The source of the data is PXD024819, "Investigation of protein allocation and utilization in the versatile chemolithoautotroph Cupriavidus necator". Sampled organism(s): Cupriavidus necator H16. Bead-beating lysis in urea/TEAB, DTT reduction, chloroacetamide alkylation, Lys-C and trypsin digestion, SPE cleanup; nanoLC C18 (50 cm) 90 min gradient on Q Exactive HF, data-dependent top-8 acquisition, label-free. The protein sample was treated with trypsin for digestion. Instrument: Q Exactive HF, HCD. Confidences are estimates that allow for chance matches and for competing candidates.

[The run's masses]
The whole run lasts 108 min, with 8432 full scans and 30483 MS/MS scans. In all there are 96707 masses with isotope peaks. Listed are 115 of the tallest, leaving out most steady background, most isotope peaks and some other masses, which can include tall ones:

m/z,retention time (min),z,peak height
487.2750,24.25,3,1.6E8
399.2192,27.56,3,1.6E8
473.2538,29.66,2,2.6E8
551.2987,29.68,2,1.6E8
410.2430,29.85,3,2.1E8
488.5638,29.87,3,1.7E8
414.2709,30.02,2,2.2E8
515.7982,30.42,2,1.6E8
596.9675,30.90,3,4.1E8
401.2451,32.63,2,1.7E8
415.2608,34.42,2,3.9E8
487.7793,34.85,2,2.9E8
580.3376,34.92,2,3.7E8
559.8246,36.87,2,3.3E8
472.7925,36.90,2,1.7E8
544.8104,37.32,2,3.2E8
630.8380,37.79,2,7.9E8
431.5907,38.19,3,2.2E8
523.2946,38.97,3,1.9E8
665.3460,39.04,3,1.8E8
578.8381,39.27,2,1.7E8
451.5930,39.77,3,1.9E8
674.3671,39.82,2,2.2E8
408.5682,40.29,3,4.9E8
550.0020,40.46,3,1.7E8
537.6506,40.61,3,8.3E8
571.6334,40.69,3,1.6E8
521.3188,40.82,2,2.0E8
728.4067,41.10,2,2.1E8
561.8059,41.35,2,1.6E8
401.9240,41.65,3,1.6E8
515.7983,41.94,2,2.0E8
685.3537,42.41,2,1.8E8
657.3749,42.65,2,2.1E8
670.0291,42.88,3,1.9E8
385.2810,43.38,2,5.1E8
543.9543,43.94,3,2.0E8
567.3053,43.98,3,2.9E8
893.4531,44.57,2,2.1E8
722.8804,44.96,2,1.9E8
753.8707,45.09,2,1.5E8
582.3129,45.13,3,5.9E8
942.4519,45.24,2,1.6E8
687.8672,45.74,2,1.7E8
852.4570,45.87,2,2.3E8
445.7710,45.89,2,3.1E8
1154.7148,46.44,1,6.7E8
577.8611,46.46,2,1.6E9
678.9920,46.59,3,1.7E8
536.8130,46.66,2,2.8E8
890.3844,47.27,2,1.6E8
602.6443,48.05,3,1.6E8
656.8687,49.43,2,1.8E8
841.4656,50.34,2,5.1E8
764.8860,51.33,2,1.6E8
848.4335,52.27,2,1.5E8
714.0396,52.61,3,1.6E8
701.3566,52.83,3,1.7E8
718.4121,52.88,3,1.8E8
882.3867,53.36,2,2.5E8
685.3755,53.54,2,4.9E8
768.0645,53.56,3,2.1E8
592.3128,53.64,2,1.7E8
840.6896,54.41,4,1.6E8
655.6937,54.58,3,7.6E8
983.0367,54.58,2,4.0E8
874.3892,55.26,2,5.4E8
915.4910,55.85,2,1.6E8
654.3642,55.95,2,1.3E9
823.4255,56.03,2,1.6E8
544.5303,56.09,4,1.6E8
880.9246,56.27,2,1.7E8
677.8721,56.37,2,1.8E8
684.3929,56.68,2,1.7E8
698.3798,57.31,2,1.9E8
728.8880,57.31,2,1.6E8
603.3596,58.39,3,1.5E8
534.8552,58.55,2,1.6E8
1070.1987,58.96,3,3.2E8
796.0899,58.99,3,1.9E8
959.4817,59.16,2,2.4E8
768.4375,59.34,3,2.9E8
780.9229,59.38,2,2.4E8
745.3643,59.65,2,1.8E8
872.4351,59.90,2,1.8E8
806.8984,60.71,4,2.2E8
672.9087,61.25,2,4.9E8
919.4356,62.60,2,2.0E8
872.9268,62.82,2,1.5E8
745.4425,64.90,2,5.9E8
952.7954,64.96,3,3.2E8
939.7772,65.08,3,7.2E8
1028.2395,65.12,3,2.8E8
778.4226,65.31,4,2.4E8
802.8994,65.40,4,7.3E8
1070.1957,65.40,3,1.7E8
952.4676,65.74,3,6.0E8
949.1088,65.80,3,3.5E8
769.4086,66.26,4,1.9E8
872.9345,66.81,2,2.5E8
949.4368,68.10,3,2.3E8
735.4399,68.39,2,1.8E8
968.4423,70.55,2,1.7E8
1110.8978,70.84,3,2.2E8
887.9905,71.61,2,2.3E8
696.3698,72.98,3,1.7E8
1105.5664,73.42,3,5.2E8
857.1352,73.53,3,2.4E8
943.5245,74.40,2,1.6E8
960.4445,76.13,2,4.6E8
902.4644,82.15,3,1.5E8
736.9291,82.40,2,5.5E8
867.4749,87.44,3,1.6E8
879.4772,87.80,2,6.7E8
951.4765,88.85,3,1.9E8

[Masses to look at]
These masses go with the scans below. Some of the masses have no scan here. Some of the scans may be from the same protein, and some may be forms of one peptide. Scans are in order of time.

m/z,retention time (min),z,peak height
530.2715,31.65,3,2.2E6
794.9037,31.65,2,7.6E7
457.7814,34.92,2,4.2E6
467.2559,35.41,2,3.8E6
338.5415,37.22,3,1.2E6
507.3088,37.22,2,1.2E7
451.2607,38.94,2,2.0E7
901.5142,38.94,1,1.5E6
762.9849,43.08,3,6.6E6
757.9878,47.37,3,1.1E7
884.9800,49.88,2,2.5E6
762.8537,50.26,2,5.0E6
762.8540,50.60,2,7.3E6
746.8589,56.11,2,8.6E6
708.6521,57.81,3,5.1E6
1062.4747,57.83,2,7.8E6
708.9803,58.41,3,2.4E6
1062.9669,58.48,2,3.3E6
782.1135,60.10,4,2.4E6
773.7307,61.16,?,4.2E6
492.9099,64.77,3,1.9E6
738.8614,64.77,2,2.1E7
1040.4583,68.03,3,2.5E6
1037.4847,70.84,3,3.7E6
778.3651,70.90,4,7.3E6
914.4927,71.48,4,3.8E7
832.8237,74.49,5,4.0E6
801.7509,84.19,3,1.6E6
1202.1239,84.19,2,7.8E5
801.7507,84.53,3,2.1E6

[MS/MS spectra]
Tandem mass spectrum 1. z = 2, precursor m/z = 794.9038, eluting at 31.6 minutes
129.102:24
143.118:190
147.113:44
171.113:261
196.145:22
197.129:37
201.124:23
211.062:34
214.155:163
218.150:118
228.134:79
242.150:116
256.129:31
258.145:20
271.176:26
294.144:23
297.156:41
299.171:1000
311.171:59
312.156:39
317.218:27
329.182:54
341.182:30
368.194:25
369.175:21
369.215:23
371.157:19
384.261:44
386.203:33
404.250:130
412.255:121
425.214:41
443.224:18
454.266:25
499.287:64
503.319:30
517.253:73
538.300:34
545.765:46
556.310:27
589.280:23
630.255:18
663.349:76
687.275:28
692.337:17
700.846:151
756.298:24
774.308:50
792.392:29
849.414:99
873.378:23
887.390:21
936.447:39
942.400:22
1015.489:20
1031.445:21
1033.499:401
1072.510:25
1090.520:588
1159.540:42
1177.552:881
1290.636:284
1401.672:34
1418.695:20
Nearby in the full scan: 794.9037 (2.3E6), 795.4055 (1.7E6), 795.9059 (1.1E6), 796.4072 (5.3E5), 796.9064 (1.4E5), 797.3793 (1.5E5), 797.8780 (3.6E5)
Putative peptide: AVQISGPSGEC(+57.02)VSVAK
Certainty: 0.99
Also possible: none close
Interpreted peaks:
mz,ion
147.11,y1
218.15,y2
317.22,y3
404.25,y4
503.32,y5
663.35,y6
792.39,y7
849.41,y8
425.21,y8^2+
936.45,y9
1033.50,y10
517.25,y10^2+
1090.52,y11
545.77,y11^2+
1177.55,y12
589.28,y12^2+
1290.64,y13
1418.70,y14
171.11,b2
299.17,b3
412.26,b4
499.29,b5
556.31,b6
129.10,y1-H2O
201.12,y2-NH3
1015.49,y10-H2O
1072.51,y11-H2O
1159.54,y12-H2O
1401.67,y14-NH3
700.85,y14-H2O^2+
538.30,b6-H2O
143.12,a2
271.18,a3
384.26,a4
214.16,internal-QI-CO
228.13,internal-VQ
242.15,internal-QI
258.15,internal-ISG
311.17,internal-QIS-H2O
329.18,internal-QIS
371.16,internal-PSGE
386.20,internal-QISG
630.26,internal-PSGEC(+57.02)V

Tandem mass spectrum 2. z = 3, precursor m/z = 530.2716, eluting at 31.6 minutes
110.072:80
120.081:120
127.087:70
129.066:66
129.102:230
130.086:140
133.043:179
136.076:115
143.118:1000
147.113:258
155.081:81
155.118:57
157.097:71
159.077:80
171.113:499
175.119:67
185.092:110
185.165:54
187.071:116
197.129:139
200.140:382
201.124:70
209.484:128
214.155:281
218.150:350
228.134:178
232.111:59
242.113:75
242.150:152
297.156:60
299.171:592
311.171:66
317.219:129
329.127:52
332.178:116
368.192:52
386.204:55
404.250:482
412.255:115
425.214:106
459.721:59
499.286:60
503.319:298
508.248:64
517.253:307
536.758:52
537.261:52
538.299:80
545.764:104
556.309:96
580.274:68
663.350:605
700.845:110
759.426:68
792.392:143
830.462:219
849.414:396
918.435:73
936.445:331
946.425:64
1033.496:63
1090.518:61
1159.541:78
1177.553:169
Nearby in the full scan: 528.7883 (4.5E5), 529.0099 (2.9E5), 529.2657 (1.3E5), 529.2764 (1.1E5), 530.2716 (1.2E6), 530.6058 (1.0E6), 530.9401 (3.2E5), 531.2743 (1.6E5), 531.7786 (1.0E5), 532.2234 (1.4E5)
Same neutral mass as scan 1, in a different charge state and at about the same time. Recurring here: scan 1's y8, y8^2+, y9, y10, y10^2+, y11, y11^2+ and y12.
Putative peptide: AVQISGPSGEC(+57.02)VSVAK
Certainty: 0.99
Also possible: none close
Interpreted peaks:
mz,ion
147.11,y1
218.15,y2
317.22,y3
404.25,y4
503.32,y5
663.35,y6
332.18,y6^2+
792.39,y7
849.41,y8
425.21,y8^2+
936.45,y9
1033.50,y10
517.25,y10^2+
1090.52,y11
545.76,y11^2+
1177.55,y12
171.11,b2
299.17,b3
412.26,b4
499.29,b5
556.31,b6
129.10,y1-H2O
130.09,y1-NH3
200.14,y2-H2O
201.12,y2-NH3
918.44,y9-H2O
459.72,y9-H2O^2+
508.25,y10-H2O^2+
536.76,y11-H2O^2+
1159.54,y12-H2O
580.27,y12-H2O^2+
700.85,y14-H2O^2+
538.30,b6-H2O
143.12,a2
127.09,internal-GP-CO
155.08,internal-GP
157.10,internal-PS-CO
159.08,internal-GE-CO
185.09,internal-PS
187.07,internal-GE
214.16,internal-QI-CO
228.13,internal-VQ
242.11,internal-SGP
242.15,internal-QI
386.20,internal-QISG
133.04,C(cam) immonium
537.26,y11-H2O^2+ M+1

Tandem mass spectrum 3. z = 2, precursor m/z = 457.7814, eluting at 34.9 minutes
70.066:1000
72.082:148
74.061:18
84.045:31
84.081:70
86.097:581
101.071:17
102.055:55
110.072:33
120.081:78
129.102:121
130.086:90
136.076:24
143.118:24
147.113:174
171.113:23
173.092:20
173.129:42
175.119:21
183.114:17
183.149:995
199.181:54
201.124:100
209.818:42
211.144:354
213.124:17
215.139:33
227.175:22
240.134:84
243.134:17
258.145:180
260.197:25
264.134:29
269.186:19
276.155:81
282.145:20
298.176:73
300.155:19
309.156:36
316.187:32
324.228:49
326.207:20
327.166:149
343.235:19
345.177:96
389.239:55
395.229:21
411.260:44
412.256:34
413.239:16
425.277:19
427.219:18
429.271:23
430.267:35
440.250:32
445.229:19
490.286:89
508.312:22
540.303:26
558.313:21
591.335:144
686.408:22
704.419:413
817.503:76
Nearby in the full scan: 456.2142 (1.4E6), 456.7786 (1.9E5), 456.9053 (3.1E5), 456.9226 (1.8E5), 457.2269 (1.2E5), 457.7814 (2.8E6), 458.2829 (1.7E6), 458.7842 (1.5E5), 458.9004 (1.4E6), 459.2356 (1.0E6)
Putative peptide: PILTTLEK
Certainty: 0.99
Also possible: none close
Interpreted peaks:
mz,ion
147.11,y1
276.16,y2
389.24,y3
490.29,y4
591.34,y5
704.42,y6
817.50,y7
211.14,b2
324.23,b3
425.28,b4
129.10,y1-H2O
130.09,y1-NH3
258.15,y2-H2O
686.41,y6-H2O
508.31,b5-H2O
183.15,a2
199.18,internal-IL-CO
215.14,internal-LT
227.18,internal-IL
243.13,internal-LE
298.18,internal-LTT-H2O
316.19,internal-LTT
429.27,internal-ILTT
445.23,internal-TTLE
70.07,P immonium
74.06,T immonium
84.05,E-H2O immonium
84.08,K-NH3 immonium
86.10,L/I immonium
102.06,E immonium

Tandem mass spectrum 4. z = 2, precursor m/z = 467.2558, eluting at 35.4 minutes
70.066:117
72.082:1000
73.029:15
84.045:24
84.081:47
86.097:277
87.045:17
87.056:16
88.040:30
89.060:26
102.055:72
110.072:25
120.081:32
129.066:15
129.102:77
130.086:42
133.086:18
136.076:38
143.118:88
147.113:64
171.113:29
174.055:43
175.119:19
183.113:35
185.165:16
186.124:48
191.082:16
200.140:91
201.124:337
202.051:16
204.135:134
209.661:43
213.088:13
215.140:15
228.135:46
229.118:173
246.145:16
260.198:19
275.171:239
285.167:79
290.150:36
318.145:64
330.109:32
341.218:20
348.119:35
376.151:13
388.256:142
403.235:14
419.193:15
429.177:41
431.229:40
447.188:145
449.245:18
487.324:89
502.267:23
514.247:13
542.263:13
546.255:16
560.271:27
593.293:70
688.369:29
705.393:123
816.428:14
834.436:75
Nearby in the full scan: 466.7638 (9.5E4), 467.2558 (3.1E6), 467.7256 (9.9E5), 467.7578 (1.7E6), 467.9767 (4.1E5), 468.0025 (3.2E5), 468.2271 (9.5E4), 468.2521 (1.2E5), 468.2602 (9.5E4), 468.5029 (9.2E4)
Putative peptide: VEW(+31.99)VIAGK
Certainty: 0.90
Also possible: none close
Interpreted peaks:
mz,ion
147.11,y1
204.14,y2
275.17,y3
388.26,y4
487.32,y5
705.39,y6
834.44,y7
229.12,b2
447.19,b3
546.26,b4
129.10,y1-H2O
130.09,y1-NH3
186.12,y2-H2O
688.37,y6-NH3
816.43,y7-H2O
429.18,b3-H2O
201.12,a2
419.19,a3
129.07,internal-AG
290.15,internal-W(+31.99)V-CO
318.15,internal-W(+31.99)V
330.11,internal-EW(+31.99)-H2O
341.22,internal-VIAG
348.12,internal-EW(+31.99)
431.23,internal-W(+31.99)VI
502.27,internal-W(+31.99)VIA
560.27,internal-EW(+31.99)VI
72.08,V immonium
84.05,E-H2O immonium
84.08,K-NH3 immonium
86.10,L/I immonium
102.06,E immonium

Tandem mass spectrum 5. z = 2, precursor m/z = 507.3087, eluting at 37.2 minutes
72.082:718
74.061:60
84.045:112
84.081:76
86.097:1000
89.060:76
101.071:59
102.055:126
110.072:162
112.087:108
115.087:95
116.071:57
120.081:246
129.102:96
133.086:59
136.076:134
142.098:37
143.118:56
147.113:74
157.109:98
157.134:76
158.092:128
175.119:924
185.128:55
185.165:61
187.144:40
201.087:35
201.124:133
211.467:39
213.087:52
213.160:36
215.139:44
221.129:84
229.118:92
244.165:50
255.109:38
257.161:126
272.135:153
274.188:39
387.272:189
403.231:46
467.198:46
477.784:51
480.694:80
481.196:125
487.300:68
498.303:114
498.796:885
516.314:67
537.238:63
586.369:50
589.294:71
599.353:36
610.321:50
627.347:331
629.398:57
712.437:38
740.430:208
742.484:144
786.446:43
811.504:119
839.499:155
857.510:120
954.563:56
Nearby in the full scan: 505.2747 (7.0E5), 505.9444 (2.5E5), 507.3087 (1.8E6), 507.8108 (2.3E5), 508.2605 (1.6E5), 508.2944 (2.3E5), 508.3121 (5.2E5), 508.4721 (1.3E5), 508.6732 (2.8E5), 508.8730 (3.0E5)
Putative peptide: RDLLEIVR
Certainty: 0.99
Also possible: none close
Interpreted peaks:
mz,ion
175.12,y1
274.19,y2
387.27,y3
516.31,y4
629.40,y5
742.48,y6
857.51,y7
272.14,b2
498.30,b4
627.35,b5
740.43,b6
839.50,b7
157.11,y1-H2O
158.09,y1-NH3
257.16,y2-NH3
255.11,b2-NH3
610.32,b5-NH3
599.35,a5
712.44,a6
811.50,a7
498.80,precursor-NH3^2+
185.17,internal-IV-CO
201.12,internal-DL-CO
213.16,internal-IV
229.12,internal-DL
72.08,V immonium
84.05,E-H2O immonium
86.10,L/I immonium
102.06,E immonium
112.09,R-NH3 immonium

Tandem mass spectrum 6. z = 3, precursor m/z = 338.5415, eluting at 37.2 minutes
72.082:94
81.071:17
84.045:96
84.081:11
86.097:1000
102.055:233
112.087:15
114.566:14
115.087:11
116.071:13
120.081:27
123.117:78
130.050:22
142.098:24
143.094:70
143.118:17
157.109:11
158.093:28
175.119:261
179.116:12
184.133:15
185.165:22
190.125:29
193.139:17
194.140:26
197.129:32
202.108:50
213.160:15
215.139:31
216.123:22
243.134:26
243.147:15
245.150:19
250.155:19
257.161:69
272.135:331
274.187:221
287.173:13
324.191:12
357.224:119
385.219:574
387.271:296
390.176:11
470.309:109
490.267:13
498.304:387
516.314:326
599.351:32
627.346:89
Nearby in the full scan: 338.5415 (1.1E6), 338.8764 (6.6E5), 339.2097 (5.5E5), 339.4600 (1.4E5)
Same neutral mass as scan 5, in a different charge state and at about the same time. The peaks in common include scan 5's b2, b4, b5, y1, y2, y3 and y4.
Putative peptide: RDLLEIVR
Certainty: 0.99
Also possible: none close
Interpreted peaks:
mz,ion
175.12,y1
274.19,y2
387.27,y3
194.14,y3^2+
516.31,y4
272.14,b2
385.22,b3
498.30,b4
627.35,b5
157.11,y1-H2O
158.09,y1-NH3
257.16,y2-NH3
357.22,a3
470.31,a4
599.35,a5
185.17,internal-IV-CO
213.16,internal-IV
215.14,internal-LE-CO
243.13,internal-LE
72.08,V immonium
84.05,E-H2O immonium
86.10,L/I immonium
102.06,E immonium
112.09,R-NH3 immonium

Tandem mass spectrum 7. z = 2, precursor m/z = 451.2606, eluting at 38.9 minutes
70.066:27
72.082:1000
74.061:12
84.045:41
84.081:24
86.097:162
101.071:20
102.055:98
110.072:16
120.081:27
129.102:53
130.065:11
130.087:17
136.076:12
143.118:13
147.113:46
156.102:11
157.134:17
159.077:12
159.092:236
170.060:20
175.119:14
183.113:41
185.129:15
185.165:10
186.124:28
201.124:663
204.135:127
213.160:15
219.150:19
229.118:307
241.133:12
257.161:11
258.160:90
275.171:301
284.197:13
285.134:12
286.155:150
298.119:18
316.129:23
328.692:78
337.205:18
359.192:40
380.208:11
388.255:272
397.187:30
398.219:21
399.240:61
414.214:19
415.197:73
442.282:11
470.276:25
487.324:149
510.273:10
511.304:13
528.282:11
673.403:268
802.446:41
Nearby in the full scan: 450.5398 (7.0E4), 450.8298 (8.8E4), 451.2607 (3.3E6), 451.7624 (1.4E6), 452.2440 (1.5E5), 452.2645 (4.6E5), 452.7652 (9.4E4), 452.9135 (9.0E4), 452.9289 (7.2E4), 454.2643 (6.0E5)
Relative to scan 4, the neutral mass is about 31.99 Da lighter. The peaks in common include that scan's b2, y1, y2, y3, y4 and y5. Moved by the same mass: scan 4's b3 to 415.20, y6 to 673.40, y7 to 802.45.
Putative peptide: VEWVIAGK
Certainty: 0.99
Also possible: none close
Interpreted peaks:
mz,ion
147.11,y1
204.14,y2
275.17,y3
388.26,y4
487.32,y5
673.40,y6
337.21,y6^2+
802.45,y7
229.12,b2
415.20,b3
129.10,y1-H2O
130.09,y1-NH3
186.12,y2-H2O
257.16,y3-H2O
328.69,y6-NH3^2+
397.19,b3-H2O
201.12,a2
157.13,internal-IA-CO
185.13,internal-IA
185.17,internal-VI-CO
213.16,internal-VI
258.16,internal-WV-CO
284.20,internal-VIA
286.16,internal-WV
298.12,internal-EW-H2O
316.13,internal-EW
399.24,internal-WVI
470.28,internal-WVIA
528.28,internal-EWVI
72.08,V immonium
84.05,E-H2O immonium
84.08,K-NH3 immonium
86.10,L/I immonium
102.06,E immonium
159.09,W immonium

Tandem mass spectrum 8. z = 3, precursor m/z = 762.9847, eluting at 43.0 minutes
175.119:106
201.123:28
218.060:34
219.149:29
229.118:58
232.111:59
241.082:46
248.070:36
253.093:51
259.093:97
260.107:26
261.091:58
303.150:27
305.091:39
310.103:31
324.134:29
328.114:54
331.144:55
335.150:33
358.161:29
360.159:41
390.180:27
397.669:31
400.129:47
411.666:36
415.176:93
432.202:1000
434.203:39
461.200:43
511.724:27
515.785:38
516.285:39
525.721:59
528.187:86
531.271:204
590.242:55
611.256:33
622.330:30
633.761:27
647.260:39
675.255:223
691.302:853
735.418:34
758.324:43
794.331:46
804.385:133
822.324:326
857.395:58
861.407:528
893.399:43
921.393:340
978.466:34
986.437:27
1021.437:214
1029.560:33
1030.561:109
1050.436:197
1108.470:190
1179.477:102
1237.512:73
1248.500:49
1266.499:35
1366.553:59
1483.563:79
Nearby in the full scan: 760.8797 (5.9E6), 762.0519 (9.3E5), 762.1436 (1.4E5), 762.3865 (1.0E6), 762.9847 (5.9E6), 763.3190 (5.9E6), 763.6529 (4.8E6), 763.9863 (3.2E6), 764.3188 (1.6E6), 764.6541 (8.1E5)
Putative peptide: DHM(+15.99)QFFVEESC(+57.02)GIC(+57.02)VPC(+57.02)R
Certainty: 0.99
Also possible: none close
Interpreted peaks:
mz,ion
175.12,y1
335.15,y2
432.20,y3
531.27,y4
691.30,y5
804.39,y6
861.41,y7
1021.44,y8
1108.47,y9
1237.51,y10
1366.55,y11
253.09,b2
400.13,b3
528.19,b4
675.26,b5
822.32,b6
411.67,b6^2+
921.39,b7
461.20,b7^2+
1050.44,b8
525.72,b8^2+
1179.48,b9
590.24,b9^2+
1266.50,b10
633.76,b10^2+
1483.56,b12
415.18,y3-NH3
611.26,b5-CH4SO
758.32,b6-CH4SO
857.40,b7-CH4SO
986.44,b8-CH4SO
1248.50,b10-H2O
647.26,a5
794.33,a6
893.40,a7
201.12,internal-VE-CO
218.06,internal-C(+57.02)G
229.12,internal-VE
232.11,internal-C(+57.02)V-CO
241.08,internal-EE-H2O
248.07,internal-SC(+57.02)
259.09,internal-EE
260.11,internal-C(+57.02)V
305.09,internal-SC(+57.02)G
331.14,internal-C(+57.02)GI
358.16,internal-VEE

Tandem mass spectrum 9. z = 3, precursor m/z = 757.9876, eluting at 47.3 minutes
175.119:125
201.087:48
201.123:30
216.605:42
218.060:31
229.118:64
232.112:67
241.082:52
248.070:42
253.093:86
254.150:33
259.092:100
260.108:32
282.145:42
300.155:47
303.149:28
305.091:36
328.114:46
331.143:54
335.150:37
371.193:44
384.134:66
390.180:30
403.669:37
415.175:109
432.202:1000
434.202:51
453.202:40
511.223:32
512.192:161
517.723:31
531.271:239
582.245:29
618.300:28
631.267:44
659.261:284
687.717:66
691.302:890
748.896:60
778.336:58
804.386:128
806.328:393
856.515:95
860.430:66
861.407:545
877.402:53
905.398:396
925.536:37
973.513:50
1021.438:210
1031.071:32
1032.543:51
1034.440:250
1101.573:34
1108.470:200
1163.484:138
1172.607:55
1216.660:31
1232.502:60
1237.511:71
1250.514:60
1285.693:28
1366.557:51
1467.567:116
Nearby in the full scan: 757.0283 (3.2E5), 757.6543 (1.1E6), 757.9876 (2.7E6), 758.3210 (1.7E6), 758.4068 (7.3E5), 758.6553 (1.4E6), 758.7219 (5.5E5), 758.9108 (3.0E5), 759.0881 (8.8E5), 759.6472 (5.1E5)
Putative peptide: DHMQFFVEESC(+57.02)GIC(+57.02)VPC(+57.02)R selected as M+1
Certainty: 0.99
Also possible: none close
Interpreted peaks:
mz,ion
175.12,y1
335.15,y2
432.20,y3
216.61,y3^2+
531.27,y4
691.30,y5
804.39,y6
861.41,y7
1021.44,y8
511.22,y8^2+
1108.47,y9
1237.51,y10
1366.56,y11
253.09,b2
384.13,b3
512.19,b4
659.26,b5
806.33,b6
403.67,b6^2+
905.40,b7
453.20,b7^2+
1034.44,b8
517.72,b8^2+
1163.48,b9
582.25,b9^2+
1250.51,b10
1467.57,b12
415.18,y3-NH3
1232.50,b10-H2O
631.27,a5
778.34,a6
877.40,a7
201.12,internal-VE-CO
218.06,internal-C(+57.02)G
229.12,internal-VE
232.11,internal-MQ-CO
241.08,internal-EE-H2O
248.07,internal-SC(+57.02)
259.09,internal-EE
260.11,internal-MQ
305.09,internal-SC(+57.02)G
331.14,internal-C(+57.02)GI

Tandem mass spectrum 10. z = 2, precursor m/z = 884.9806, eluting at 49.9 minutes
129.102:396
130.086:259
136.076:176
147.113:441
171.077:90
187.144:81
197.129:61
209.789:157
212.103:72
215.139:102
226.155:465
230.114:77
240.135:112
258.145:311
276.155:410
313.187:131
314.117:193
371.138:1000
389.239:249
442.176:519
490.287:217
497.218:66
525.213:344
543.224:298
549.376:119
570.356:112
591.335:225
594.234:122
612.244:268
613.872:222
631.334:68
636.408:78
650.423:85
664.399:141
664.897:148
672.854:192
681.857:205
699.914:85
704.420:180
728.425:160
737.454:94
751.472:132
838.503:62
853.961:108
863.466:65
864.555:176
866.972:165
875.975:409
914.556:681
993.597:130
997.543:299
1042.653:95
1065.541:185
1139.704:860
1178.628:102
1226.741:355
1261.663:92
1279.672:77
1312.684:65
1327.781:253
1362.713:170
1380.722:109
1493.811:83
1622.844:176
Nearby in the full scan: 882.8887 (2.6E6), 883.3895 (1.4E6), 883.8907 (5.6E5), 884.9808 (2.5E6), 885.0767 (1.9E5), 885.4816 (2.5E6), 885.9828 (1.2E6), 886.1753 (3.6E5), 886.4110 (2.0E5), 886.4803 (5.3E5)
Relative to scan 3, the neutral mass is about 854.40 Da heavier. Recurring here: scan 3's y1, y2, y3, y4, y5 and y6. Moved by the same mass: scan 3's b2 to 1065.54 (b11 here), b3 to 1178.63 (b12 here), b4 to 1279.67 (b13 here).
Putative peptide: C(+39.99)GLGATSPKPILTTLEK
Certainty: 0.70
Also possible: anything else [0.30]
Interpreted peaks:
mz,ion
147.11,y1
276.16,y2
389.24,y3
490.29,y4
591.34,y5
704.42,y6
914.56,y8
1042.65,y9
1139.70,y10
570.36,y10^2+
1226.74,y11
613.87,y11^2+
1327.78,y12
664.40,y12^2+
699.91,y13^2+
728.43,y14^2+
314.12,b3
371.14,b4
442.18,b5
543.22,b6
1065.54,b11
1178.63,b12
1279.67,b13
1380.72,b14
1493.81,b15
1622.84,b16
129.10,y1-H2O
130.09,y1-NH3
258.15,y2-H2O
525.21,b6-H2O
612.24,b7-H2O
1261.66,b13-H2O
631.33,b13-H2O^2+
1362.71,b14-H2O
681.86,b14-H2O^2+
875.98,precursor-H2O^2+
187.14,internal-LT-CO
197.13,internal-LT-H2O
212.10,internal-GAT-H2O
215.14,internal-LT
226.16,internal-PK
230.11,internal-GAT
313.19,internal-SPK
549.38,internal-PKPIL
650.42,internal-PKPILT
664.90,y12^2+ M+1

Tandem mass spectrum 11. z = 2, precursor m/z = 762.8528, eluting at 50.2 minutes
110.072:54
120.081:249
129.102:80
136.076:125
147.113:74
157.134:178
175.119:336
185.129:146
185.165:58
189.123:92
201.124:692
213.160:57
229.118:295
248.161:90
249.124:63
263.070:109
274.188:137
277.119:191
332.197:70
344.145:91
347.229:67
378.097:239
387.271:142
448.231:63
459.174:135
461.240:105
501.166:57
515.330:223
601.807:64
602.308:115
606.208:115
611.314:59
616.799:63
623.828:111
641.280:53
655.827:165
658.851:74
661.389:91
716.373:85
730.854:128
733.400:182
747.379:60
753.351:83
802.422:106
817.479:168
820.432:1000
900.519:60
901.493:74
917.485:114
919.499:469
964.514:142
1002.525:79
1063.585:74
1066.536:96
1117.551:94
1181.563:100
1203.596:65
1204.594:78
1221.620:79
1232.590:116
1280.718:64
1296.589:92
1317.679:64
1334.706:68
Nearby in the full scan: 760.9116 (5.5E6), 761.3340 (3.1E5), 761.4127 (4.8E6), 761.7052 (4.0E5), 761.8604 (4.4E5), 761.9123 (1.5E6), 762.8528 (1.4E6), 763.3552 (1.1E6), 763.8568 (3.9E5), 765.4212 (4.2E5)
Putative peptide: DLDDM(+15.99)VSW(+31.99)GALVR
Certainty: 0.90
Also possible: none close
Interpreted peaks:
mz,ion
175.12,y1
274.19,y2
387.27,y3
515.33,y5
733.40,y6
820.43,y7
919.50,y8
1066.54,y9
1181.56,y10
1296.59,y11
229.12,b2
344.15,b3
459.17,b4
606.21,b5
716.37,y6-NH3
802.42,y7-H2O
901.49,y8-H2O
1232.59,y11-CH4SO
641.28,b6-CH4SO
201.12,a2
730.85,precursor-CH4SO^2+
157.13,internal-AL-CO
185.13,internal-AL
185.17,internal-LV-CO
213.16,internal-LV
263.07,internal-DM(+15.99)
378.10,internal-DDM(+15.99)

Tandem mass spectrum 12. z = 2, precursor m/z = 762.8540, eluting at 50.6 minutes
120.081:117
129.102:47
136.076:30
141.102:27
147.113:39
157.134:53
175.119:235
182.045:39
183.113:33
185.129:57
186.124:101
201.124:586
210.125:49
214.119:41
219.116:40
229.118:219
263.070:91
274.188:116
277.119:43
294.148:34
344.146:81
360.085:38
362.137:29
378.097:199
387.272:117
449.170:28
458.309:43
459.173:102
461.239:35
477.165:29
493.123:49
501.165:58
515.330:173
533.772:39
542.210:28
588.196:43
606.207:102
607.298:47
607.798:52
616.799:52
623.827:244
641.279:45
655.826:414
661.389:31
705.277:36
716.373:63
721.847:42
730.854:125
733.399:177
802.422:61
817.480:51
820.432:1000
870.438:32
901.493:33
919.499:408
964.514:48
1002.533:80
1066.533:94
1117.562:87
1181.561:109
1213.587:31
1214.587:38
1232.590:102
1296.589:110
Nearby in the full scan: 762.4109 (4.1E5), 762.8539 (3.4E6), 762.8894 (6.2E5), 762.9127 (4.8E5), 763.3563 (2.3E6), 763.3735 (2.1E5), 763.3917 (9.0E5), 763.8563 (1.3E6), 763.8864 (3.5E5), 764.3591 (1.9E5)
Same precursor as scan 11 and at about the same time. The peaks in common include that scan's y3, y5, y6, y7, y8, y9, y10 and y11.
Putative peptide: DLDDM(+15.99)VSW(+31.99)GALVR
Certainty: 0.90
Also possible: none close
Interpreted peaks:
mz,ion
175.12,y1
274.19,y2
387.27,y3
458.31,y4
515.33,y5
733.40,y6
820.43,y7
919.50,y8
1066.53,y9
533.77,y9^2+
1181.56,y10
1296.59,y11
229.12,b2
344.15,b3
459.17,b4
606.21,b5
705.28,b6
716.37,y6-NH3
802.42,y7-H2O
901.49,y8-H2O
1002.53,y9-CH4SO
1117.56,y10-CH4SO
1232.59,y11-CH4SO
542.21,b5-CH4SO
588.20,b5-H2O
641.28,b6-CH4SO
201.12,a2
730.85,precursor-CH4SO^2+
157.13,internal-AL-CO
185.13,internal-AL
263.07,internal-DM(+15.99)
362.14,internal-DM(+15.99)V
378.10,internal-DDM(+15.99)
449.17,internal-DM(+15.99)VS
477.17,internal-DDM(+15.99)V

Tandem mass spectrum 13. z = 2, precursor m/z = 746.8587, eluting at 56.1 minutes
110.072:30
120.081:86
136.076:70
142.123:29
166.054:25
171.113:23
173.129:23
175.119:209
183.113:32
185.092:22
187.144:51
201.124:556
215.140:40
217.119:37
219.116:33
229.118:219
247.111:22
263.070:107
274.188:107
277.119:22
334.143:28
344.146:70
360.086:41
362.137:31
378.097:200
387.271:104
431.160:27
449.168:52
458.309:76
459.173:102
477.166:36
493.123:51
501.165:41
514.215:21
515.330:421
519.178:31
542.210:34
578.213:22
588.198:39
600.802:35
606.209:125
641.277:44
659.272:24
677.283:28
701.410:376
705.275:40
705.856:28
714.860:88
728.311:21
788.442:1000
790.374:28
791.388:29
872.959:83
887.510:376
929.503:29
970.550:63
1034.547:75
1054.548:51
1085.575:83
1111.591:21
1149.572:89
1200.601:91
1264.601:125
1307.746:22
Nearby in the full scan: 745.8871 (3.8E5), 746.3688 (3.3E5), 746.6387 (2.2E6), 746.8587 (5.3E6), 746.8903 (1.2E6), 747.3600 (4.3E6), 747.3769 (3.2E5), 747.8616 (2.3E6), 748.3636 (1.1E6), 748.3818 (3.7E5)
Compared with scan 11, the neutral mass is about 31.99 Da lighter. Recurring here: that scan's b2, b3, b4, b5, y1, y2, y3 and y5. Shifted by that mass: scan 11's y6 to 701.41, y7 to 788.44, y8 to 887.51, y9 to 1034.55, y10 to 1149.57.
Putative peptide: DLDDM(+15.99)VSWGALVR
Certainty: 0.99
Also possible: none close
Interpreted peaks:
mz,ion
175.12,y1
274.19,y2
387.27,y3
458.31,y4
515.33,y5
701.41,y6
788.44,y7
887.51,y8
1034.55,y9
1149.57,y10
1264.60,y11
229.12,b2
344.15,b3
459.17,b4
606.21,b5
705.28,b6
970.55,y9-CH4SO
1085.58,y10-CH4SO
1200.60,y11-CH4SO
542.21,b5-CH4SO
588.20,b5-H2O
641.28,b6-CH4SO
728.31,b7-CH4SO
201.12,a2
578.21,a5
677.28,a6
714.86,precursor-CH4SO^2+
219.12,internal-M(+15.99)V-CO
247.11,internal-M(+15.99)V
263.07,internal-DM(+15.99)
334.14,internal-M(+15.99)VS
362.14,internal-DM(+15.99)V
378.10,internal-DDM(+15.99)
449.17,internal-DM(+15.99)VS
477.17,internal-DDM(+15.99)V

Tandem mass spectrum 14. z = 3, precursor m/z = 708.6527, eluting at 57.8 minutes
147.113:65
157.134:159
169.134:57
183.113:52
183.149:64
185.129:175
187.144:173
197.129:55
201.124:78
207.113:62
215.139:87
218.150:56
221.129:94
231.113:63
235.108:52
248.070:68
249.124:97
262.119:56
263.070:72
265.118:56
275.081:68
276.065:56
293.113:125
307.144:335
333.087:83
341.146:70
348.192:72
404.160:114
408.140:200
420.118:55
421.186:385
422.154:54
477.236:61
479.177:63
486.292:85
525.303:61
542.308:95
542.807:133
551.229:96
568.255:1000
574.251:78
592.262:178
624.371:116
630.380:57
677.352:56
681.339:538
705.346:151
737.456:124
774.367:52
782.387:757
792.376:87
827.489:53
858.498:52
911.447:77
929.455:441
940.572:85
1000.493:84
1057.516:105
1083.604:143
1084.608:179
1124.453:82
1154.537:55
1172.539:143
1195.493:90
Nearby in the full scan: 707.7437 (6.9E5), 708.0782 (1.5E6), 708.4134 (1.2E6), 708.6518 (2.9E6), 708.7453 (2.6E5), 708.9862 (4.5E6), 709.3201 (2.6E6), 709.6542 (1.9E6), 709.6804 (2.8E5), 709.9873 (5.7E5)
Putative peptide: LAYEDLSC(+57.02)N(+0.98)GAFTIFNC(+57.02)K
Certainty: 0.99
Also possible: none close
Interpreted peaks:
mz,ion
147.11,y1
307.14,y2
421.19,y3
568.26,y4
681.34,y5
782.39,y6
929.46,y7
1000.49,y8
1057.52,y9
1172.54,y10
185.13,b2
348.19,b3
477.24,b4
592.26,b5
705.35,b6
792.38,b7
1124.45,b10
1195.49,b11
404.16,y3-NH3
551.23,y4-NH3
911.45,y7-H2O
1154.54,y10-H2O
574.25,b5-H2O
774.37,b7-H2O
157.13,a2
677.35,a6
183.11,internal-LS-H2O
187.14,internal-TI-CO
197.13,internal-TI-H2O
201.12,internal-LS
207.11,internal-AY-CO
215.14,internal-TI
221.13,internal-FT-CO
231.11,internal-FT-H2O
235.11,internal-AY
248.07,internal-SC(+57.02)
249.12,internal-FT
262.12,internal-FN
265.12,internal-YE-CO
275.08,internal-NC(+57.02)
276.07,internal-C(+57.02)N(+0.98)
293.11,internal-YE
333.09,internal-C(+57.02)N(+0.98)G
408.14,internal-YED
420.12,internal-SC(+57.02)N(+0.98)G
479.18,internal-AYED

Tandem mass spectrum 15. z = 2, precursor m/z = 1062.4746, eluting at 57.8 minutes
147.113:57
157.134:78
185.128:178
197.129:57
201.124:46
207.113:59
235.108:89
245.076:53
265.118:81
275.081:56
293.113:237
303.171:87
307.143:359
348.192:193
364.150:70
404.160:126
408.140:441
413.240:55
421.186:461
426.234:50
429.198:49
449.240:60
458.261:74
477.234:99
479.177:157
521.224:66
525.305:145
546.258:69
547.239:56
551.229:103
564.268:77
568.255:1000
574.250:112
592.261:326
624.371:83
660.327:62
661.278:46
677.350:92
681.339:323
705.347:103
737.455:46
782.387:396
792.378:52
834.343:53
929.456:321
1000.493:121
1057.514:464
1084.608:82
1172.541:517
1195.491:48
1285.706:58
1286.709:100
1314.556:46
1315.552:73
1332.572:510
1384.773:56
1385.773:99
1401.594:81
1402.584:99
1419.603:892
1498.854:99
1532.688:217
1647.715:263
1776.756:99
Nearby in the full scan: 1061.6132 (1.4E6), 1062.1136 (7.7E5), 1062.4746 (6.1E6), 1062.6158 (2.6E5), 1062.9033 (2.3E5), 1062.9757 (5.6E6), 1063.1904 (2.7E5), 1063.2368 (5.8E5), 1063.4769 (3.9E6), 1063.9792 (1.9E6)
The same neutral mass as scan 14, in a different charge state and at about the same time. Shared peaks include that scan's y3, y4, y5, y6, y7, y8, y9 and y10.
Putative peptide: LAYEDLSC(+57.02)N(+0.98)GAFTIFNC(+57.02)K
Certainty: 0.99
Also possible: none close
Interpreted peaks:
mz,ion
147.11,y1
307.14,y2
421.19,y3
568.26,y4
681.34,y5
782.39,y6
929.46,y7
1000.49,y8
1057.51,y9
1172.54,y10
1332.57,y11
1419.60,y12
1532.69,y13
1647.72,y14
1776.76,y15
185.13,b2
348.19,b3
477.23,b4
592.26,b5
705.35,b6
792.38,b7
1195.49,b11
404.16,y3-NH3
551.23,y4-NH3
1314.56,y11-H2O
1315.55,y11-NH3
1401.59,y12-H2O
1402.58,y12-NH3
574.25,b5-H2O
157.13,a2
449.24,a4
564.27,a5
677.35,a6
201.12,internal-LS
207.11,internal-AY-CO
235.11,internal-AY
245.08,internal-ED
265.12,internal-YE-CO
275.08,internal-NC(+57.02)
293.11,internal-YE
364.15,internal-AYE
408.14,internal-YED
479.18,internal-AYED
521.22,internal-YEDL

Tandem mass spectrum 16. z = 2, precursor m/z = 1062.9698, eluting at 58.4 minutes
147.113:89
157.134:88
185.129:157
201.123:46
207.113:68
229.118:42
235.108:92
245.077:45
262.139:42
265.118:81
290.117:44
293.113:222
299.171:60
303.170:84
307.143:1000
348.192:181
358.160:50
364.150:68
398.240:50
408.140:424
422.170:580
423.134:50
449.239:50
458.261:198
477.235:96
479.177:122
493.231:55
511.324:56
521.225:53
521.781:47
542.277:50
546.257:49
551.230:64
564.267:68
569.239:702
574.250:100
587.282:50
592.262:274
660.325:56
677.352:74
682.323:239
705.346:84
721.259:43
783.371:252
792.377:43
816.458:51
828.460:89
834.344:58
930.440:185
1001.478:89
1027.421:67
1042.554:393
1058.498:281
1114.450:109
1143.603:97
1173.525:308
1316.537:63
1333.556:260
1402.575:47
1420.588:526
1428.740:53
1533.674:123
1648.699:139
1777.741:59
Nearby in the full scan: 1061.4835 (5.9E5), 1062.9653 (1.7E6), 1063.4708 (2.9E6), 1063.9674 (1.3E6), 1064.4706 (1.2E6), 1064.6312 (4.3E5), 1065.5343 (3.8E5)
Compared with scan 14, this peptide measures about 0.99 Da heavier. The peaks in common include scan 14's b2, b3, b4, b5, b6, b7, y1 and y2. Moved by the same mass: scan 14's y3 to 422.17, y4 to 569.24, y5 to 682.32, y6 to 783.37, y7 to 930.44.
Putative peptide: LAYEDLSC(+57.02)N(+0.98)GAFTIFN(+0.98)C(+57.02)K
Certainty: 0.99
Also possible: none close
Interpreted peaks:
mz,ion
147.11,y1
307.14,y2
422.17,y3
569.24,y4
682.32,y5
783.37,y6
930.44,y7
1001.48,y8
1058.50,y9
1173.53,y10
1333.56,y11
1420.59,y12
1533.67,y13
1648.70,y14
1777.74,y15
185.13,b2
348.19,b3
477.24,b4
592.26,b5
705.35,b6
792.38,b7
290.12,y2-NH3
551.23,y4-H2O
1316.54,y11-NH3
1402.58,y12-H2O
574.25,b5-H2O
157.13,a2
449.24,a4
564.27,a5
677.35,a6
201.12,internal-LS
207.11,internal-AY-CO
229.12,internal-DL
235.11,internal-AY
245.08,internal-ED
265.12,internal-YE-CO
293.11,internal-YE
358.16,internal-EDL
364.15,internal-AYE
408.14,internal-YED
423.13,internal-FN(+0.98)C(+57.02)
479.18,internal-AYED
521.23,internal-YEDL

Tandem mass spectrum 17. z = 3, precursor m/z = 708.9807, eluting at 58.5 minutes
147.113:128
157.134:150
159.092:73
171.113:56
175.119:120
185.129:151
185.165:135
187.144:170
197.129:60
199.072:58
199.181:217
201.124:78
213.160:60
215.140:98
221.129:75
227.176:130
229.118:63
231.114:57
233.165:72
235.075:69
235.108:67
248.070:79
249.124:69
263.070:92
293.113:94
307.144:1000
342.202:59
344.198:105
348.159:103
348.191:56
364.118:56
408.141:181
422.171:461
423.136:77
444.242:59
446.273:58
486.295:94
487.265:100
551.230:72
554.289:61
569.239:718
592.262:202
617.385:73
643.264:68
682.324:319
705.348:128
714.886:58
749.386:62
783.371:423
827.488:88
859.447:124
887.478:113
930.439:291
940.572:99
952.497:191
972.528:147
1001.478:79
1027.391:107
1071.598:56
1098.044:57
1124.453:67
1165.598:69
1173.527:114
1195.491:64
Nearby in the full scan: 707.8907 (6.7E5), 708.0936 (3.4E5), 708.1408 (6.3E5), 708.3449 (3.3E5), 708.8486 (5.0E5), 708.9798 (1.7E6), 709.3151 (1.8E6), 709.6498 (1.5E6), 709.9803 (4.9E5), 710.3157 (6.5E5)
The same neutral mass as scan 16, at another charge and at about the same time. Recurring here: scan 16's y2, y3, y4, y5, y6, y7, y8 and y10.
Putative peptide: LAYEDLSC(+57.02)N(+0.98)GAFTIFN(+0.98)C(+57.02)K
Certainty: 0.98
Also possible: none close
Interpreted peaks:
mz,ion
147.11,y1
307.14,y2
422.17,y3
569.24,y4
682.32,y5
783.37,y6
930.44,y7
1001.48,y8
1173.53,y10
185.13,b2
348.19,b3
592.26,b5
705.35,b6
1124.45,b10
1195.49,b11
551.23,y4-H2O
157.13,a2
187.14,internal-TI-CO
197.13,internal-TI-H2O
201.12,internal-LS
215.14,internal-TI
221.13,internal-FT-CO
229.12,internal-DL
231.11,internal-FT-H2O
235.11,internal-AY
248.07,internal-SC(+57.02)
249.12,internal-FT
293.11,internal-YE
408.14,internal-YED
423.14,internal-FN(+0.98)C(+57.02)

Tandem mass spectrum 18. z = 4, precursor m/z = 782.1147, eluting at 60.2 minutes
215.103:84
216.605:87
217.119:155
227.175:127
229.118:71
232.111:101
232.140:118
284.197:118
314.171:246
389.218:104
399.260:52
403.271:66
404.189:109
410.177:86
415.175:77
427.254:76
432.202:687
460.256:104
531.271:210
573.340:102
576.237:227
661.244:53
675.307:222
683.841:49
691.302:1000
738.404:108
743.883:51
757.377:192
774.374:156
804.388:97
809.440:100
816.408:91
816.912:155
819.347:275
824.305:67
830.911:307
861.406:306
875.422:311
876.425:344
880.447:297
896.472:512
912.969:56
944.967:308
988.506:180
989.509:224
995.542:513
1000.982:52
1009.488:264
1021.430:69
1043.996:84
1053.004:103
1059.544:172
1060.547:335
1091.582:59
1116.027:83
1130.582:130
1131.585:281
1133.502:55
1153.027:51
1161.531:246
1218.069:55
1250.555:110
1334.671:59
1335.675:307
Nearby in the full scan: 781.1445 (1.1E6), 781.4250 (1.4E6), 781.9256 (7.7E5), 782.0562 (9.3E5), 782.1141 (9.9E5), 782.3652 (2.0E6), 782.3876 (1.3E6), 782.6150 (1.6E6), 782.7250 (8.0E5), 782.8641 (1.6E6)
Relative to scan 8, this peptide measures about 838.50 Da heavier. Recurring here: that scan's y3, y4, y5, y6, y7 and y8. Shifted by that mass, divided by the ion's charge: that scan's b2 to 1091.58 (b9 here), b6^2+ to 830.91 (b13^2+ here), b7^2+ to 880.45 (b14^2+ here), b8^2+ to 944.97 (b15^2+ here), b9^2+ to 1009.49 (b16^2+ here).
Putative peptide: DLLEIVRDHM(+15.99)QFFVEESC(+57.02)GIC(+57.02)VPC(+57.02)R
Certainty: 0.99
Also possible: none close
Interpreted peaks:
mz,ion
432.20,y3
216.61,y3^2+
531.27,y4
691.30,y5
804.39,y6
861.41,y7
1021.43,y8
229.12,b2
1091.58,b9
683.84,b11^2+
757.38,b12^2+
830.91,b13^2+
880.45,b14^2+
944.97,b15^2+
1009.49,b16^2+
1053.00,b17^2+
1161.53,b19^2+
1218.07,b20^2+
415.18,y3-NH3
1000.98,b16-NH3^2+
1044.00,b17-H2O^2+
1153.03,b19-NH3^2+
Further peaks fit a co-eluting peptide: ILGFAALTVVGDGDGR [z=2] - b2 227.18, y2 232.14, b3 284.20, y4 404.19, b6 573.34, y6 576.24, y7 675.31, y8 774.37, y9 875.42, y10 988.51, y11 1059.54, y12 1130.58, y14 1334.67

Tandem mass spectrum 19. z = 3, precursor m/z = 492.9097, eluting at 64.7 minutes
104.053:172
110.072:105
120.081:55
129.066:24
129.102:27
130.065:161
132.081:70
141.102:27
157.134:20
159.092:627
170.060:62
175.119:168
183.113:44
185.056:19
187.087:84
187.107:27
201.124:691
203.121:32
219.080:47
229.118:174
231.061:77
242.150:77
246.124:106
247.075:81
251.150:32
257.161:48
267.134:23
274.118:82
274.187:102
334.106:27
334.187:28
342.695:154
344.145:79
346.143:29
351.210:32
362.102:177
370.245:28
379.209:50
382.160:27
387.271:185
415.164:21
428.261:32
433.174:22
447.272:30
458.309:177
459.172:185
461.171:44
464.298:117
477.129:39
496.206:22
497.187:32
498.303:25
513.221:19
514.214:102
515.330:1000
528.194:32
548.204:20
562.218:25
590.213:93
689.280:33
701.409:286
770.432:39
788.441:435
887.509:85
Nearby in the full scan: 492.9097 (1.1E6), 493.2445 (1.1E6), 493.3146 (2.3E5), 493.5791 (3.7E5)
Compared with scan 13, the neutral mass is about 16.00 Da lighter. Shared peaks include scan 13's y1, y2, y3, y4, y5, y6, y7 and y8. Moved by the same mass: scan 13's b5 to 590.21, b6 to 689.28.
Putative peptide: DLDDMVSWGALVR
Certainty: 0.99
Also possible: none close
Interpreted peaks:
mz,ion
175.12,y1
274.19,y2
387.27,y3
458.31,y4
515.33,y5
701.41,y6
351.21,y6^2+
788.44,y7
887.51,y8
229.12,b2
344.15,b3
459.17,b4
590.21,b5
689.28,b6
257.16,y2-NH3
370.25,y3-NH3
498.30,y5-NH3
342.70,y6-NH3^2+
770.43,y7-H2O
201.12,a2
562.22,a5
129.07,internal-GA
187.11,internal-VS
219.08,internal-DM-CO
231.06,internal-DD
242.15,internal-GAL
246.12,internal-SW-CO
247.08,internal-DM
274.12,internal-SW
346.14,internal-DMV
362.10,internal-DDM
433.17,internal-DMVS
461.17,internal-DDMV
104.05,M immonium
159.09,W immonium

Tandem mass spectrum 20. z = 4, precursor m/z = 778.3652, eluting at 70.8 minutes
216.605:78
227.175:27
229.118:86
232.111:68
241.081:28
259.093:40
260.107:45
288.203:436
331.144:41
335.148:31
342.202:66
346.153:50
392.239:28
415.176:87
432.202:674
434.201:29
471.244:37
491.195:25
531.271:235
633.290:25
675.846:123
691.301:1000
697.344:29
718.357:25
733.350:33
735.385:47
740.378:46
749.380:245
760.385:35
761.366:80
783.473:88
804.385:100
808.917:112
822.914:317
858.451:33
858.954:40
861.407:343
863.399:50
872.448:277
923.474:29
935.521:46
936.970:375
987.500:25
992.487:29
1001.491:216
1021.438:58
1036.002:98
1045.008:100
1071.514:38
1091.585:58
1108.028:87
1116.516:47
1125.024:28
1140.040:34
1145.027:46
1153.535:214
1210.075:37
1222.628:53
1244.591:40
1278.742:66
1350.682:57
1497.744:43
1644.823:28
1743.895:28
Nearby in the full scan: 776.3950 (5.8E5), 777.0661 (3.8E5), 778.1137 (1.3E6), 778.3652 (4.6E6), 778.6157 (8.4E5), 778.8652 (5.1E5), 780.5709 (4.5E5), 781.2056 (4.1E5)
Putative peptide: DLLEIVRDHMQFFVEESC(+57.02)GIC(+57.02)VPC(+57.02)R selected as M+1
Certainty: 0.99
Also possible: none close
Interpreted peaks:
mz,ion
335.15,y2
432.20,y3
216.61,y3^2+
531.27,y4
691.30,y5
346.15,y5^2+
804.39,y6
861.41,y7
1021.44,y8
229.12,b2
342.20,b3
471.24,b4
1091.59,b9
1222.63,b10
1350.68,b11
675.85,b11^2+
1497.74,b12
749.38,b12^2+
1644.82,b13
822.91,b13^2+
1743.90,b14
872.45,b14^2+
936.97,b15^2+
1001.49,b16^2+
1045.01,b17^2+
1125.02,b18^2+
1153.54,b19^2+
1210.08,b20^2+
415.18,y3-NH3
740.38,b12-H2O^2+
992.49,b16-H2O^2+
1036.00,b17-H2O^2+
1116.52,b18-NH3^2+
1145.03,b19-NH3^2+
227.18,internal-LL
232.11,internal-MQ-CO
241.08,internal-EE-H2O
259.09,internal-EE
260.11,internal-MQ
331.14,internal-C(+57.02)GI

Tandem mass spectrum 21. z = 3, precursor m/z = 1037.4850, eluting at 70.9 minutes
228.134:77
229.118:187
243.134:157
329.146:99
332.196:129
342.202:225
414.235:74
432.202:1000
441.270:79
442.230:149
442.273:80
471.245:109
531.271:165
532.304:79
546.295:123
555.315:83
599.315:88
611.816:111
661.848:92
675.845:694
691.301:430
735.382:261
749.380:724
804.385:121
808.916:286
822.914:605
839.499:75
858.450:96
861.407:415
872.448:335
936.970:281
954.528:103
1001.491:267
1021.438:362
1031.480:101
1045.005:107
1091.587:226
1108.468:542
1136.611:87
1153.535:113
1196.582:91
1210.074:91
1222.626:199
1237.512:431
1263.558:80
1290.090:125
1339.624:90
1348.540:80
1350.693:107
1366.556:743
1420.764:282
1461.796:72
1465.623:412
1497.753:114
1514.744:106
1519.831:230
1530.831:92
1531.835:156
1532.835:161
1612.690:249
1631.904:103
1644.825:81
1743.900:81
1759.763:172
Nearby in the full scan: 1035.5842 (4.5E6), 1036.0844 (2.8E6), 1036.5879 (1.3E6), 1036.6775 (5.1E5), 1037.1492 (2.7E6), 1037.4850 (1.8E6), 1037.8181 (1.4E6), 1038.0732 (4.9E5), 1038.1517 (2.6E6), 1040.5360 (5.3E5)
Putative peptide: DLLEIVRDHMQFFVEESC(+57.02)GIC(+57.02)VPC(+57.02)R selected as M+1
Certainty: 0.99
Also possible: none close
Interpreted peaks:
mz,ion
432.20,y3
531.27,y4
691.30,y5
804.39,y6
861.41,y7
1021.44,y8
1108.47,y9
1237.51,y10
1366.56,y11
1465.62,y12
1612.69,y13
1759.76,y14
1263.56,y20^2+
229.12,b2
342.20,b3
471.25,b4
839.50,b7
954.53,b8
1091.59,b9
546.30,b9^2+
1222.63,b10
611.82,b10^2+
1350.69,b11
675.85,b11^2+
1497.75,b12
749.38,b12^2+
1644.83,b13
822.91,b13^2+
1743.90,b14
872.45,b14^2+
936.97,b15^2+
1001.49,b16^2+
1045.01,b17^2+
1153.54,b19^2+
1210.07,b20^2+
1290.09,b21^2+
1339.62,b22^2+
1348.54,y11-H2O
1031.48,precursor-NH3^3+
243.13,internal-LE

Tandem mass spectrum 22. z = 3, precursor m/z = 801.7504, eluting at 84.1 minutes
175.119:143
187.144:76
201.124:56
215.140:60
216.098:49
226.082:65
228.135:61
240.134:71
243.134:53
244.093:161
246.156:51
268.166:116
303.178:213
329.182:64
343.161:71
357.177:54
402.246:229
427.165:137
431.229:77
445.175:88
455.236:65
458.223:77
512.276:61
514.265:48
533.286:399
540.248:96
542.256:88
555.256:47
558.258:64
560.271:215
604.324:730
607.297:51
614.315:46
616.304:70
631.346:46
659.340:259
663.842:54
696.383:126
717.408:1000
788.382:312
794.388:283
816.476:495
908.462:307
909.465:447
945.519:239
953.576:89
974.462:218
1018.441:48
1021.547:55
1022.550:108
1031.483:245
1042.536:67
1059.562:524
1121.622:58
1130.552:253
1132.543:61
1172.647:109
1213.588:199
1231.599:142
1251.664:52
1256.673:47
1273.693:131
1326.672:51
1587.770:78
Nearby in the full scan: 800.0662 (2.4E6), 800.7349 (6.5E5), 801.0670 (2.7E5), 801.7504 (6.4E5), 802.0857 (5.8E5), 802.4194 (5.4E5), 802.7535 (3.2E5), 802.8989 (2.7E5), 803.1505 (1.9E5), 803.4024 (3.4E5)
Putative peptide: PGIYEVEWGVTLNEVLAMVGAR
Certainty: 0.99
Also possible: none close
Interpreted peaks:
mz,ion
175.12,y1
246.16,y2
303.18,y3
402.25,y4
533.29,y5
604.32,y6
717.41,y7
816.48,y8
945.52,y9
1059.56,y10
1172.65,y11
1273.69,y12
268.17,b3
431.23,b4
560.27,b5
659.34,b6
788.38,b7
974.46,b8
1031.48,b9
1130.55,b10
1231.60,b11
1587.77,b14
1042.54,y10-NH3
1256.67,y12-NH3
542.26,b5-H2O
1213.59,b11-H2O
1326.67,b12-H2O
631.35,a6
187.14,internal-TL-CO
201.12,internal-VT
215.14,internal-TL
216.10,internal-NE-CO
226.08,internal-NE-H2O
228.14,internal-LN
244.09,internal-NE
329.18,internal-TLN
343.16,internal-NEV
357.18,internal-LNE
458.22,internal-TLNE

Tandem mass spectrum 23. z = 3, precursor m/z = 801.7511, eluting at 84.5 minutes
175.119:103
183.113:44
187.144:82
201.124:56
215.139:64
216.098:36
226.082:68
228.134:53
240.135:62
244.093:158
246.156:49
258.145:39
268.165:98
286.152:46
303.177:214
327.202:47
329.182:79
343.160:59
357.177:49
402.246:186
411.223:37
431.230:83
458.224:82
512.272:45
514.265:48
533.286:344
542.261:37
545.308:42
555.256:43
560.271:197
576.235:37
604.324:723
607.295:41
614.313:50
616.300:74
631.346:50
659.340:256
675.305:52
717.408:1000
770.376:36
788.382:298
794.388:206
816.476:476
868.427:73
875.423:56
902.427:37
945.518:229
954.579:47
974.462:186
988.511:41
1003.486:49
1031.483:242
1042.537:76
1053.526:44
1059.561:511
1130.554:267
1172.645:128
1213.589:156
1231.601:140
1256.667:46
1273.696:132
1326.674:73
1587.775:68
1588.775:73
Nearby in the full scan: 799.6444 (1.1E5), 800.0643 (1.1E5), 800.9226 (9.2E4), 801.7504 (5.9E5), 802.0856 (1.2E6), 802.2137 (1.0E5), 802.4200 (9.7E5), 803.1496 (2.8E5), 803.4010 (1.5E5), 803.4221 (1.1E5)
The same precursor as scan 22 and at about the same time. The peaks in common include that scan's y5, y6, y7, y8, y9, y10, y11 and y12.
Putative peptide: PGIYEVEWGVTLNEVLAMVGAR
Certainty: 0.99
Also possible: none close
Interpreted peaks:
mz,ion
175.12,y1
246.16,y2
303.18,y3
402.25,y4
533.29,y5
604.32,y6
717.41,y7
816.48,y8
945.52,y9
1059.56,y10
1172.65,y11
1273.70,y12
268.17,b3
431.23,b4
560.27,b5
659.34,b6
788.38,b7
974.46,b8
1031.48,b9
1130.55,b10
1231.60,b11
1587.78,b14
286.15,y3-NH3
1042.54,y10-NH3
1256.67,y12-NH3
542.26,b5-H2O
770.38,b7-H2O
1213.59,b11-H2O
1326.67,b12-H2O
631.35,a6
1003.49,a9
183.11,internal-VT-H2O
187.14,internal-TL-CO
201.12,internal-VT
215.14,internal-TL
216.10,internal-NE-CO
226.08,internal-NE-H2O
228.13,internal-LN
240.14,internal-GVT-H2O
244.09,internal-NE
258.15,internal-GVT
329.18,internal-TLN
343.16,internal-NEV
357.18,internal-LNE
458.22,internal-TLNE
1588.78,b14 M+1

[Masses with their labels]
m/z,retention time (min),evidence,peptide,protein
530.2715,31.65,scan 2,AVQISGPSGEC(+57.02)VSVAK,hoxF
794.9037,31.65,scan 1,AVQISGPSGEC(+57.02)VSVAK,hoxF
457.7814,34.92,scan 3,PILTTLEK,hoxF
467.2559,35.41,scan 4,VEW(+31.99)VIAGK,hoxF
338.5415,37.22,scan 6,RDLLEIVR,hoxF
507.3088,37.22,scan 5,RDLLEIVR,hoxF
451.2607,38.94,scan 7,VEWVIAGK,hoxF
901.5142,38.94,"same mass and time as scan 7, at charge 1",VEWVIAGK,hoxF
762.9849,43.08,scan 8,DHM(+15.99)QFFVEESC(+57.02)GIC(+57.02)VPC(+57.02)R,hoxF
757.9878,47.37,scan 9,DHMQFFVEESC(+57.02)GIC(+57.02)VPC(+57.02)R selected as M+1,hoxF
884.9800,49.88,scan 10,C(+39.99)GLGATSPKPILTTLEK (uncertain),"hoxF, if the peptide is right"
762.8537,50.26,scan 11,DLDDM(+15.99)VSW(+31.99)GALVR,hoxF
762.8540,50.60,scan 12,DLDDM(+15.99)VSW(+31.99)GALVR,hoxF
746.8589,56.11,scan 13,DLDDM(+15.99)VSWGALVR,hoxF
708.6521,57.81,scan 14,LAYEDLSC(+57.02)N(+0.98)GAFTIFNC(+57.02)K,hoxF
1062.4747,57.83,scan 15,LAYEDLSC(+57.02)N(+0.98)GAFTIFNC(+57.02)K,hoxF
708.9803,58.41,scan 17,LAYEDLSC(+57.02)N(+0.98)GAFTIFN(+0.98)C(+57.02)K,hoxF
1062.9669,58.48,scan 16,LAYEDLSC(+57.02)N(+0.98)GAFTIFN(+0.98)C(+57.02)K,hoxF
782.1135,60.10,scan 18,DLLEIVRDHM(+15.99)QFFVEESC(+57.02)GIC(+57.02)VPC(+57.02)R,hoxF
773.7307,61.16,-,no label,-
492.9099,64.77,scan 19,DLDDMVSWGALVR,hoxF
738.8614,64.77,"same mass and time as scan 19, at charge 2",DLDDMVSWGALVR,hoxF
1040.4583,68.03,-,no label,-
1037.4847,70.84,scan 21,DLLEIVRDHMQFFVEESC(+57.02)GIC(+57.02)VPC(+57.02)R selected as M+1,hoxF
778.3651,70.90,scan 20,DLLEIVRDHMQFFVEESC(+57.02)GIC(+57.02)VPC(+57.02)R selected as M+1,hoxF
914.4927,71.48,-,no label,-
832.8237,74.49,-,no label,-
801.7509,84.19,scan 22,PGIYEVEWGVTLNEVLAMVGAR,hoxF
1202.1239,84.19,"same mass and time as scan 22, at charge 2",PGIYEVEWGVTLNEVLAMVGAR,hoxF
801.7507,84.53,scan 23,PGIYEVEWGVTLNEVLAMVGAR,hoxF

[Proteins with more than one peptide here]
- Scans 1, 2, 3, 4, 5, 6, 7, 8, 9, 11, 12, 13, 14, 15, 16, 17, 18, 19, 20, 21, 22 and 23: 9 peptides of NAD-reducing hydrogenase HoxS subunit alpha (hoxF, P22317). These scans cover residues 417-438, 442-457, 463-506, 516-523, 528-540 and 554-561 of its 602 residues. Scan 10 may belong here too.